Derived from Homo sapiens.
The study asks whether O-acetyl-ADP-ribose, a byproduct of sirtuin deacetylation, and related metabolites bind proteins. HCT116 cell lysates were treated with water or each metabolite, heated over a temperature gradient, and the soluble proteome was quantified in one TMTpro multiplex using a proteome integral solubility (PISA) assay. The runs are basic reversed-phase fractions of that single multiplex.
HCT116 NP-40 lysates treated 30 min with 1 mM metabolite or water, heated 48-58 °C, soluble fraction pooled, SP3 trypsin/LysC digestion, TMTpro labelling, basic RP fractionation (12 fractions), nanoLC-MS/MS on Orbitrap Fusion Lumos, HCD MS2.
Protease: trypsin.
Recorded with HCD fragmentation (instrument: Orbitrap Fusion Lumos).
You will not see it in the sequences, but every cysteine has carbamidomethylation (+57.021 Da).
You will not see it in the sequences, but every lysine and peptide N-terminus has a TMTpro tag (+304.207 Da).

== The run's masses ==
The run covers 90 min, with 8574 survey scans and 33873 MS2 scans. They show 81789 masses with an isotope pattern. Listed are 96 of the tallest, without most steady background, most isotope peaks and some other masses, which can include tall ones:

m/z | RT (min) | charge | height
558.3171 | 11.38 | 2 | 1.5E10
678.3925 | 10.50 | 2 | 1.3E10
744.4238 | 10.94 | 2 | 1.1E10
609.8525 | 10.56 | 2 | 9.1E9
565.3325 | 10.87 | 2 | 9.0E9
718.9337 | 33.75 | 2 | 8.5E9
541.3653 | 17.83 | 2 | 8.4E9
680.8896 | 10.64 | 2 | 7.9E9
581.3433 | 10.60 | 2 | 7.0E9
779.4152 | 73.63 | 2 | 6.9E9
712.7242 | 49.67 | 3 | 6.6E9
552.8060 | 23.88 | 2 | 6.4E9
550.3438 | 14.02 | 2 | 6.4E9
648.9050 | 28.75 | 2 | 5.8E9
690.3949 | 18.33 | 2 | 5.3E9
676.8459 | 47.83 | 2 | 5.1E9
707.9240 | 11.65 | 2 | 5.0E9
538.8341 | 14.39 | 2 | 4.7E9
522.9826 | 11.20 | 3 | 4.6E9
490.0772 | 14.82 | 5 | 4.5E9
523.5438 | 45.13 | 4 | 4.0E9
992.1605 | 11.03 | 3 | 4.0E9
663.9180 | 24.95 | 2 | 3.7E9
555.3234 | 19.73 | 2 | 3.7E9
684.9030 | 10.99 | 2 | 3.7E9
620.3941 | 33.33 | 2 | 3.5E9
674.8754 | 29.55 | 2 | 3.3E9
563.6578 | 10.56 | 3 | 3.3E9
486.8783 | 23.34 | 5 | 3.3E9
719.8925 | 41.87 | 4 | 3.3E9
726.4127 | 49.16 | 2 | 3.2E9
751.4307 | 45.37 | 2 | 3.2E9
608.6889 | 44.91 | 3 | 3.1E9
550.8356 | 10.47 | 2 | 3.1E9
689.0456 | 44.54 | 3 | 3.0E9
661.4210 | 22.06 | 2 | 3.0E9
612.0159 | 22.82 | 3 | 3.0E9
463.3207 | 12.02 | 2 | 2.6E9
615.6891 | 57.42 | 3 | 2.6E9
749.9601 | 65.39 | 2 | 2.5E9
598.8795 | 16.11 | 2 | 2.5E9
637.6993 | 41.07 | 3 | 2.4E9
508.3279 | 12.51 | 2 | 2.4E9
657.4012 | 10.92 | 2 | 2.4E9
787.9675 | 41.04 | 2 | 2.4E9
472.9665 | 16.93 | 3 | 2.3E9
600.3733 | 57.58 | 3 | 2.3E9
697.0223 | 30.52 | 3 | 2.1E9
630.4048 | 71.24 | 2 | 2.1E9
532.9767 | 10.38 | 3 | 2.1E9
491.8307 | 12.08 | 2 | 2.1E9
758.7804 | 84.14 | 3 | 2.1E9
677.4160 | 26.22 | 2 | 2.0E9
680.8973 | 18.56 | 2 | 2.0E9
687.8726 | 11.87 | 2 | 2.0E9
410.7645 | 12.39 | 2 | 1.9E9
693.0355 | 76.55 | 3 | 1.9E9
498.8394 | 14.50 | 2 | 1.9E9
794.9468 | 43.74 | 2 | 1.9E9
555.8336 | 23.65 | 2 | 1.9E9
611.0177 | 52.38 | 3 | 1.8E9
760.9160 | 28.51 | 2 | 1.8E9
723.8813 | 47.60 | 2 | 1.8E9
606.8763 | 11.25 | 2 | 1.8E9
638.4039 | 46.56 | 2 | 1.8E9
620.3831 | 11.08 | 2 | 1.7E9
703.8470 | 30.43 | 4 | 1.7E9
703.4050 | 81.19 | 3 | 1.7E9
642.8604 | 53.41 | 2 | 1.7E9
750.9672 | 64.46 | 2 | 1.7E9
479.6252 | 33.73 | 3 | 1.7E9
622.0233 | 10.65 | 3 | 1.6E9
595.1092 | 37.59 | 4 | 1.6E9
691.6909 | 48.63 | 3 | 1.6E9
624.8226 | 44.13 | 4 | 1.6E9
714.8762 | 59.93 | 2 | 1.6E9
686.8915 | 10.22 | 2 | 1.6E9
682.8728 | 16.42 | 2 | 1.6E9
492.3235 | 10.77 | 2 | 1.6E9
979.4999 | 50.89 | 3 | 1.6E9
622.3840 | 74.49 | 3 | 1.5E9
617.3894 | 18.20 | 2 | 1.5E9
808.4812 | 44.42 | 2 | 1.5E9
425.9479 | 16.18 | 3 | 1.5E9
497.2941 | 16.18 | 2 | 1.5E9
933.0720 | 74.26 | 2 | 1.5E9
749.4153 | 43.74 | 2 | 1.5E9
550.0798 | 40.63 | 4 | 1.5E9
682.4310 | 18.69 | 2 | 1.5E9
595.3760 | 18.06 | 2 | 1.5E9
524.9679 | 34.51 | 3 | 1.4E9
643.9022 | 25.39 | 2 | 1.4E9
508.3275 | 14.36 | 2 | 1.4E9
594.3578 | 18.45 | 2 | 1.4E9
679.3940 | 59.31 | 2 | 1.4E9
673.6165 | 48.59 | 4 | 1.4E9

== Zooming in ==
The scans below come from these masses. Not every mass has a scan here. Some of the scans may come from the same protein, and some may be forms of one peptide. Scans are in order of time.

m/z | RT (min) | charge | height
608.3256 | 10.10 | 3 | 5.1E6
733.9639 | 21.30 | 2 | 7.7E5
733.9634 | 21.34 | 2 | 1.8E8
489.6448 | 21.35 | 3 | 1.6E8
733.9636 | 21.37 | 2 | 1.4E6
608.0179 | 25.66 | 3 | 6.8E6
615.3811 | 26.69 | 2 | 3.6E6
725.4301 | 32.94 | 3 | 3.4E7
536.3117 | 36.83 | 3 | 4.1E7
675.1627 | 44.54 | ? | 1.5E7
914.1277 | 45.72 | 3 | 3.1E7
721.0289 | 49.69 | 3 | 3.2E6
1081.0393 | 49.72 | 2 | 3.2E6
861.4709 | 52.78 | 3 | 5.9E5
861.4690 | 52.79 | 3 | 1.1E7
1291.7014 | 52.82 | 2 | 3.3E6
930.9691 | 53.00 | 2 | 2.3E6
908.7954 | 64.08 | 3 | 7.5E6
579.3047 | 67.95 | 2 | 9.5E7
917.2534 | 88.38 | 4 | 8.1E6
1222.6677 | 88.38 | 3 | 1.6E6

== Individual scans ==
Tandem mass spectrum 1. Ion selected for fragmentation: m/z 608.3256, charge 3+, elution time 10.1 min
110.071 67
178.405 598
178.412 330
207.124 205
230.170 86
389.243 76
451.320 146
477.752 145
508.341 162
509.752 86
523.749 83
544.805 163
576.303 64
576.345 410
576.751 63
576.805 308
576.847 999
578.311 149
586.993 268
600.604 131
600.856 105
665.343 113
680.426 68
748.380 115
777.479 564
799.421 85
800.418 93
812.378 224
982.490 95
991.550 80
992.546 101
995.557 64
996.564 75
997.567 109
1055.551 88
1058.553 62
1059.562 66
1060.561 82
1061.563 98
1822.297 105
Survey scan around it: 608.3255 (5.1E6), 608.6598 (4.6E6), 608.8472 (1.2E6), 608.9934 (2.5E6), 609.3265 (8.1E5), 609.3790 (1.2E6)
Assignment: TGN[Deamidated]SM[Oxidation]PHPATGK
P(correct): 95%
From: Treacle protein (TCOF1, Q13428)
Ions assigned: imm H (110.071), y5++ (389.243), y1+ (451.320), y2+ (508.341), b7++ (523.749), b3+ (578.311), precursor-CH4SO+++ (586.993), b4+ (665.343), y4+ (680.426), b5-CH4SO+ (748.380), y5+ (777.479), b5+ (812.378), b7-CH4SO+ (982.490)

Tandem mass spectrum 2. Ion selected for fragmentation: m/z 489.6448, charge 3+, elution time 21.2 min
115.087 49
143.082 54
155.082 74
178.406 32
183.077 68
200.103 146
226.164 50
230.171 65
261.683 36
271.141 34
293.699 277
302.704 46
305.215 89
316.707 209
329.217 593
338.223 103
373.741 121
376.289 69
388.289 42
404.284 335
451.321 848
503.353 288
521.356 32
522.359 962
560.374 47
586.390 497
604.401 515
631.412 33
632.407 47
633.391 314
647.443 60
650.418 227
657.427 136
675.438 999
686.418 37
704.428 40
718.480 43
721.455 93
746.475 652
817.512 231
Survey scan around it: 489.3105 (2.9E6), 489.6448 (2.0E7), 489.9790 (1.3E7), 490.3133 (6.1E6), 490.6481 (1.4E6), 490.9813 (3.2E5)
Assignment: VVTAAAQAK
P(correct): 99%
From: Treacle protein (TCOF1, Q13428)
Ions assigned: int(AA-CO) (115.087), int(AA) (143.082), int(AQ) (200.103), y1++ (226.164), y2++ (261.683), int(AAQ) (271.141), cleaved tag (305.215), a1+ (376.289), b1+ (404.284), y1+ (451.321), b2+ (503.353), y2+ (522.359), b3-H2O+ (586.390), b3+ (604.401), y3-H2O+ (632.407), y3-NH3+ (633.391), a4+ (647.443), y3+ (650.418), b4-H2O+ (657.427), b4+ (675.438), y4-NH3+ (704.428), a5+ (718.480), y4+ (721.455), b5+ (746.475), b6+ (817.512)

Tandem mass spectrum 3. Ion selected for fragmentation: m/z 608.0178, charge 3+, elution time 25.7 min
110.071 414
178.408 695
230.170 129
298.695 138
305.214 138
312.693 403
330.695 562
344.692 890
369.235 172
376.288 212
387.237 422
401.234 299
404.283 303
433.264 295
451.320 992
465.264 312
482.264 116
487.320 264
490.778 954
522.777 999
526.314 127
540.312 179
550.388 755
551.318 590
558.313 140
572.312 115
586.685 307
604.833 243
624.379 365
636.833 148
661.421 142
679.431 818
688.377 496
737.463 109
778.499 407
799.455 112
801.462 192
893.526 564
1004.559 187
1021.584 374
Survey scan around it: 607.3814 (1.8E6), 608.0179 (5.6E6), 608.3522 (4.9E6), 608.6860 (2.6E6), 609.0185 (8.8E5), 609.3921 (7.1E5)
Assignment: VM[Oxidation]HLQDVEVK
P(correct): 99%
From: E3 ubiquitin-protein ligase TRIM4 (TRIM4, Q9C037)
Ions assigned: imm H (110.071), cleaved tag (305.214), b3++ (344.692), a1+ (376.288), b4++ (401.234), b1+ (404.283), y1+ (451.320), b5++ (465.264), b2-CH4SO+ (487.320), b6++ (522.777), y2+ (550.388), b2+ (551.318), b7++ (572.312), precursor-CH4SO+++ (586.685), b3-CH4SO+ (624.379), b8++ (636.833), y3-H2O+ (661.421), y3+ (679.431), b3+ (688.377), b4-CH4SO+ (737.463), y4+ (778.499), b4+ (801.462), y5+ (893.526), y6-NH3+ (1004.559), y6+ (1021.584)

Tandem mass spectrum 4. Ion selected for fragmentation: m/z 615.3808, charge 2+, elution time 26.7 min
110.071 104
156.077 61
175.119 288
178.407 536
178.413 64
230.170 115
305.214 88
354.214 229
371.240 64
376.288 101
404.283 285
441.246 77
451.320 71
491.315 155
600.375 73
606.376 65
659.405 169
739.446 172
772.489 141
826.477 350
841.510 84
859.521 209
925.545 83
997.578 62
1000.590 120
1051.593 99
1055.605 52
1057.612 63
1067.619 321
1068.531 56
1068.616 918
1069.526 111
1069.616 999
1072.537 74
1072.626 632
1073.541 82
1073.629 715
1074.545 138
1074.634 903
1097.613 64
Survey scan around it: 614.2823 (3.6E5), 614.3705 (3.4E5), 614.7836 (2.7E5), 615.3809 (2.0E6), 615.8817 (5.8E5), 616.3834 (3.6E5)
Assignment: VSPALSPVR
P(correct): 99%
From: Espin (ESPN, B1AK53)
Ions assigned: y1+ (175.119), cleaved tag (305.214), y3-NH3+ (354.214), y3+ (371.240), a1+ (376.288), b1+ (404.283), y4-NH3+ (441.246), b2+ (491.315), precursor-H2O++ (606.376), b4+ (659.405), y7+ (739.446), b5+ (772.489), y8+ (826.477), b6-H2O+ (841.510), b6+ (859.521)

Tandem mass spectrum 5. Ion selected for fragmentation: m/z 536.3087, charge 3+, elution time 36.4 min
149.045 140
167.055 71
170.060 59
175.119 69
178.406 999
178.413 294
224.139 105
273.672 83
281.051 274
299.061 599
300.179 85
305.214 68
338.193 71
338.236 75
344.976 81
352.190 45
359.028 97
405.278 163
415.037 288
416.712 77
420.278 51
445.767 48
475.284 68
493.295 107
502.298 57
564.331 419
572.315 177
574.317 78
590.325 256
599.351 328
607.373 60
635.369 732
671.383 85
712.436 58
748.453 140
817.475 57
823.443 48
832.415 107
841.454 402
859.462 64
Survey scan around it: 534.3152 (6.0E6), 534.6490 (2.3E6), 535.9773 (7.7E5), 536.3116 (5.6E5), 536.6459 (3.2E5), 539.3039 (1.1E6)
Assignment: TSAALSTVGSAIS[Dehydrated]R
P(correct): 30%
Other candidates: TSAALS[Dehydrated]TVGSAISR (prob. 20%); TSAALST[Dehydrated]VGSAISR (prob. 20%); TSAALSTVGS[Dehydrated]AISR (prob. 15%)
These differ only in where the modification sits.
From: Tumor protein D54 (TPD52L2, O43399)
Ions assigned (best match): y1+ (175.119), cleaved tag (305.214), b2-H2O+ (475.284), b2+ (493.295), b3+ (564.331), y6+ (572.315), a4+ (607.373), b4+ (635.369), y7+ (671.383), b5+ (748.453), b6-H2O+ (817.475), y9-H2O+ (841.454), y9+ (859.462)

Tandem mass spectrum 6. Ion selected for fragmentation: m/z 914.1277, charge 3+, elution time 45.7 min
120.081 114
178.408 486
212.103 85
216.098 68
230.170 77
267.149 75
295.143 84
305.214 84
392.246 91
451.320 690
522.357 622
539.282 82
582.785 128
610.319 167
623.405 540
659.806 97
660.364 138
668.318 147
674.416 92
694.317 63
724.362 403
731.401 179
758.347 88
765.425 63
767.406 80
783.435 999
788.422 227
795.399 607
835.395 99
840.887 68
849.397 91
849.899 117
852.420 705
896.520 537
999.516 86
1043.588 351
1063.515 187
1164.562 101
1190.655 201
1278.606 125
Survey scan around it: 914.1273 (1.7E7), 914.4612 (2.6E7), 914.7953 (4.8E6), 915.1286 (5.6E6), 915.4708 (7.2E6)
Assignment: SM[Oxidation]ANAGPNTNGSQFFICTAK
P(correct): 99%
From: Peptidyl-prolyl cis-trans isomerase A (PPIA, P62937) (or a close relative)
Ions assigned: imm F (120.081), int(PN) (212.103), int(NT) (216.098), int(FF-CO) (267.149), int(FF) (295.143), cleaved tag (305.214), b1+ (392.246), y1+ (451.320), y2+ (522.357), b2+ (539.282), b3+ (610.319), y3+ (623.405), b4-CH4SO+ (660.364), b4+ (724.362), b5-CH4SO+ (731.401), y4-H2O+ (765.425), a5+ (767.406), y4+ (783.435), b6-CH4SO+ (788.422), b5+ (795.399), b6-NH3+ (835.395), b6+ (852.420), y5+ (896.520), b8-CH4SO+ (999.516), y6+ (1043.588), b8+ (1063.515), b9+ (1164.562), y7+ (1190.655), b10+ (1278.606)

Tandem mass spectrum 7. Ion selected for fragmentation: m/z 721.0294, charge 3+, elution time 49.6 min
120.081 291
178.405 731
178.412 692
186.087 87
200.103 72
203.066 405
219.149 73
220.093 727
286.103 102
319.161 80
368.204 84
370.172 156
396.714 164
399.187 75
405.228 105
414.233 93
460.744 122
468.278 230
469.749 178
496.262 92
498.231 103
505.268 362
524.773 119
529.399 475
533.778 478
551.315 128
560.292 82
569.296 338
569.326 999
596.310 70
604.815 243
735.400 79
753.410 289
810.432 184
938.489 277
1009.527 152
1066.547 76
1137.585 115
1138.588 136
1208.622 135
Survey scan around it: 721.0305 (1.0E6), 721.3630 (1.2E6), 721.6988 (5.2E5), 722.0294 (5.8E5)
Assignment: YTPSGQAGAAASESLFVSN
P(correct): 99%
From: Fructose-bisphosphate aldolase A (ALDOA, P04075)
Ions assigned: imm F (120.081), int(GQ) (186.087), int(QA) (200.103), y2-NH3+ (203.066), y2+ (220.093), y3+ (319.161), int(PSGQ) (370.172), b1+ (468.278), int(PSGQAG) (498.231), b2-H2O+ (551.315), b2+ (569.326), b4-H2O+ (735.400), b4+ (753.410), b5+ (810.432), b6+ (938.489), b7+ (1009.527), b8+ (1066.547), b9+ (1137.585), b9+ iso1 (1138.588), b10+ (1208.622)

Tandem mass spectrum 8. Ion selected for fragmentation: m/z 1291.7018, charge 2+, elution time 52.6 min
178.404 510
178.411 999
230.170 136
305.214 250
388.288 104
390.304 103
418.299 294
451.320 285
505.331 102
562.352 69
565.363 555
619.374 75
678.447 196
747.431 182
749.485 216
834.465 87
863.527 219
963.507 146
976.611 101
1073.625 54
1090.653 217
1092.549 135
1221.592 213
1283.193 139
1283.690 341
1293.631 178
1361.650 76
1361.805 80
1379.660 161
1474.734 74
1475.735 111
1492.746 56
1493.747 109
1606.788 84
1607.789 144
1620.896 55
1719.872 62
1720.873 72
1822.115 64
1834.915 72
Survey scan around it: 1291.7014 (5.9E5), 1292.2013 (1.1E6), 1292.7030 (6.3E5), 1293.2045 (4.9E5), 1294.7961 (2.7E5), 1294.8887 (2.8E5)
Assignment: LSGGQSEEEASINLNAINK
P(correct): 99%
From: Fructose-bisphosphate aldolase A (ALDOA, P04075)
Ions assigned: cleaved tag (305.214), a1+ (390.304), b1+ (418.299), y1+ (451.320), b2+ (505.331), b3+ (562.352), y2+ (565.363), b4+ (619.374), y3+ (678.447), b5+ (747.431), y4+ (749.485), b6+ (834.465), y5+ (863.527), b7+ (963.507), y6+ (976.611), y7-NH3+ (1073.625), y7+ (1090.653), b8+ (1092.549), b9+ (1221.592), precursor-NH3++ (1283.193), precursor-NH3++ iso1 (1283.690), b11-H2O+ (1361.650), y10+ (1361.805), b11+ (1379.660), b12-H2O+ (1474.734), b12-H2O+ iso1 (1475.735), b12+ (1492.746), b13+ (1606.788), b13+ iso1 (1607.789), b14+ (1719.872), b14+ iso1 (1720.873)

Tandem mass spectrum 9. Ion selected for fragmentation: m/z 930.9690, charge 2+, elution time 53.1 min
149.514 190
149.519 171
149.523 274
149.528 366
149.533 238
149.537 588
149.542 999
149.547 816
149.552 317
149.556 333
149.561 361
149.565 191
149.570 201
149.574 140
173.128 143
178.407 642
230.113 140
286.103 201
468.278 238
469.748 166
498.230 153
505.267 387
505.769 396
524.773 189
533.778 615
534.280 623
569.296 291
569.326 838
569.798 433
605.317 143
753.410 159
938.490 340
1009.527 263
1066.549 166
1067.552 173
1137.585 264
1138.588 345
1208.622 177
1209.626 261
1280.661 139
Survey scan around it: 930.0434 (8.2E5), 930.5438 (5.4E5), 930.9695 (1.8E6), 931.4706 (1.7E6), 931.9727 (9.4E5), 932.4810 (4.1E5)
Against scan 7, this peptide measures about 300.14 Da lighter. Recurring here: scan 7's b1+, b2+, b4+, b6+, b7+, b8+, b9+ and b10+.
Assignment: YTPSGQAGAAASESLF
P(correct): 99%
From: Fructose-bisphosphate aldolase A (ALDOA, P04075)
Ions assigned: b1+ (468.278), b2+ (569.326), b4+ (753.410), b6+ (938.490), b7+ (1009.527), b8+ (1066.549), b8+ iso1 (1067.552), b9+ (1137.585), b9+ iso1 (1138.588), b10+ (1208.622), b10+ iso1 (1209.626)

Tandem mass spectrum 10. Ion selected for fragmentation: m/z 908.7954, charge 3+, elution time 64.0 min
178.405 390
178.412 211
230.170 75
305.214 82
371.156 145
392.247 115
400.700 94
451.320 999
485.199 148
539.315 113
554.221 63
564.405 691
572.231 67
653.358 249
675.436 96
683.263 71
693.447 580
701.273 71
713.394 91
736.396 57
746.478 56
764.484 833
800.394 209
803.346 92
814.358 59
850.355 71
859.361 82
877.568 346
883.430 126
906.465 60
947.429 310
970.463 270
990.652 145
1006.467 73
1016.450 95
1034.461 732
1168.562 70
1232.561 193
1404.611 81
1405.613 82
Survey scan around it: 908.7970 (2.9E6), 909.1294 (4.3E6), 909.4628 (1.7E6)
Assignment: SFNM[Oxidation]M[Oxidation]SPTGDNSELLAEIK
P(correct): 99%
From: Espin (ESPN, B1AK53)
Ions assigned: cleaved tag (305.214), int(PTGD) (371.156), b1+ (392.247), y1+ (451.320), int(PTGDN) (485.199), b2+ (539.315), y2+ (564.405), int(PTGDNS) (572.231), b3+ (653.358), y3-H2O+ (675.436), y3+ (693.447), b4-CH4SO+ (736.396), y4-H2O+ (746.478), y4+ (764.484), b4+ (800.394), y5+ (877.568), b5-CH4SO+ (883.430), b5+ (947.429), b6-CH4SO+ (970.463), y6+ (990.652), a6+ (1006.467), b6-H2O+ (1016.450), b6+ (1034.461), b8-CH4SO+ (1168.562), b8+ (1232.561), b10+ (1404.611), b10+ iso1 (1405.613)

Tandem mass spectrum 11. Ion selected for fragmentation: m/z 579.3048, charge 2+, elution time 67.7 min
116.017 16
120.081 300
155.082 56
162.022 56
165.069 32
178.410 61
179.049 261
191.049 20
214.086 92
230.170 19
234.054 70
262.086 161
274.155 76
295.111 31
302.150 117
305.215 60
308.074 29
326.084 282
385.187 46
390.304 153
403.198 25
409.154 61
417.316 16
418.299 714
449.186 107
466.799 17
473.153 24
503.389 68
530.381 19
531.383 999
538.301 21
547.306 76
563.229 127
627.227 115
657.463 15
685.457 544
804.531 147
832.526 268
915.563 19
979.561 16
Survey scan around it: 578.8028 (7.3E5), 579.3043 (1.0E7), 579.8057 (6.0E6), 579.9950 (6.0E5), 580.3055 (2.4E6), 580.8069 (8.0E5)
Assignment: IIPGFM[Oxidation]C
P(correct): 98%
From: Peptidyl-prolyl cis-trans isomerase A (PPIA, P62937) (or a close relative)
Ions assigned: imm F (120.081), int(PG) (155.082), y1+ (179.049), y2-CH4SO+ (262.086), int(FM[Oxidation]) (295.111), int(PGF) (302.150), cleaved tag (305.215), y2-H2O+ (308.074), y2+ (326.084), a1+ (390.304), y3-CH4SO+ (409.154), b1+ (418.299), int(PGFM[Oxidation]) (449.186), y3+ (473.153), a2+ (503.389), b2+ (531.383), precursor-CH4SO++ (547.306), y5-CH4SO+ (563.229), y5+ (627.227), a4+ (657.463), b4+ (685.457), a5+ (804.531), b5+ (832.526), b6-CH4SO+ (915.563), b6+ (979.561)

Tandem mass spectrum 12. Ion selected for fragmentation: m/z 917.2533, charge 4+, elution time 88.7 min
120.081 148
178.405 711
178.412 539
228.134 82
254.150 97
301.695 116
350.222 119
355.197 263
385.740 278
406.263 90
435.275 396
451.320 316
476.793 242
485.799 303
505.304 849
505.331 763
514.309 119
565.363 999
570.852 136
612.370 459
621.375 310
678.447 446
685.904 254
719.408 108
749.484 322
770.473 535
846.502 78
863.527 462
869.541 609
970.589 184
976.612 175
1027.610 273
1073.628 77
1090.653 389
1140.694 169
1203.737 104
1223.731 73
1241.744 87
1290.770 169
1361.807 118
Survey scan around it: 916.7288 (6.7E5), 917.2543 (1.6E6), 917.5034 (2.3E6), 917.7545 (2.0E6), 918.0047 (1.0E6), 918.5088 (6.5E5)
Relative to scan 8, this peptide measures about 1083.60 Da heavier. The peaks in common include that scan's y1+, y2+, y3+, y4+, y5+, y6+, y7+ and y10+.
Assignment: TVPPAVTGITFLSGGQSEEEASINLNAINK
P(correct): 99%
From: Fructose-bisphosphate aldolase A (ALDOA, P04075)
Ions assigned: imm F (120.081), int(IN) (228.134), b1+ (406.263), y1+ (451.320), b2+ (505.331), y2+ (565.363), y3+ (678.447), y4+ (749.484), b5+ (770.473), y5-NH3+ (846.502), y5+ (863.527), b6+ (869.541), b7+ (970.589), y6+ (976.612), b8+ (1027.610), y7-NH3+ (1073.628), y7+ (1090.653), b9+ (1140.694), y8+ (1203.737), b10-H2O+ (1223.731), b10+ (1241.744), y9+ (1290.770), y10+ (1361.807)

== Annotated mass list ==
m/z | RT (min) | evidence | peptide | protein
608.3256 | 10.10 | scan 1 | TGN[Deamidated]SM[Oxidation]PHPATGK | TCOF1
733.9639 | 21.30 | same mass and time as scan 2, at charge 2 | VVTAAAQAK | TCOF1
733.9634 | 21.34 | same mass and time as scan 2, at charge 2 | VVTAAAQAK | TCOF1
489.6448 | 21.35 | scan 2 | VVTAAAQAK | TCOF1
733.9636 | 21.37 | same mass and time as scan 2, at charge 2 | VVTAAAQAK | TCOF1
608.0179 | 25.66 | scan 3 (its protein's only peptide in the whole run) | VM[Oxidation]HLQDVEVK | TRIM4 (rests on one peptide)
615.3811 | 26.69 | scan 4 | VSPALSPVR | ESPN
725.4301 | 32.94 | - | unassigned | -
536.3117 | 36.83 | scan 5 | TSAALSTVGSAIS[Dehydrated]R (site uncertain) | TPD52L2
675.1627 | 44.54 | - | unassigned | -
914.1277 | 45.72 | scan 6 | SM[Oxidation]ANAGPNTNGSQFFICTAK | PPIA (or a close relative)
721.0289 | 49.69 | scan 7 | YTPSGQAGAAASESLFVSN | ALDOA
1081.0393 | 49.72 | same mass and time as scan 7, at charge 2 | YTPSGQAGAAASESLFVSN | ALDOA
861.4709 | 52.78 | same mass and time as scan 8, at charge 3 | LSGGQSEEEASINLNAINK | ALDOA
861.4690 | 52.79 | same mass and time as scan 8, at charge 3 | LSGGQSEEEASINLNAINK | ALDOA
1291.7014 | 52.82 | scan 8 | LSGGQSEEEASINLNAINK | ALDOA
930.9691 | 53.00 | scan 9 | YTPSGQAGAAASESLF | ALDOA
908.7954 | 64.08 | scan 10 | SFNM[Oxidation]M[Oxidation]SPTGDNSELLAEIK | ESPN
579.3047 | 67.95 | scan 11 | IIPGFM[Oxidation]C | PPIA (or a close relative)
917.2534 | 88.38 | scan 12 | TVPPAVTGITFLSGGQSEEEASINLNAINK | ALDOA
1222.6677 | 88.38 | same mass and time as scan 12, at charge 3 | TVPPAVTGITFLSGGQSEEEASINLNAINK | ALDOA

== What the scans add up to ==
- Scans 1 and 2: 2 peptides of Treacle protein (TCOF1, Q13428). These scans cover residues 135-146 and 812-820 of its 1488 residues.
- Scans 4 and 10: 2 peptides of Espin (ESPN, B1AK53). These scans cover residues 642-660 and 695-703 of its 854 residues.
- Scans 6 and 11: 2 peptides of Peptidyl-prolyl cis-trans isomerase A (PPIA, P62937). These scans cover residues 56-62 and 99-118 of its 165 residues. Each could also come from a close relative.
- Scans 7, 8, 9 and 12: 4 peptides of Fructose-bisphosphate aldolase A (ALDOA, P04075). These scans cover residues 260-289 and 343-361 of its 364 residues.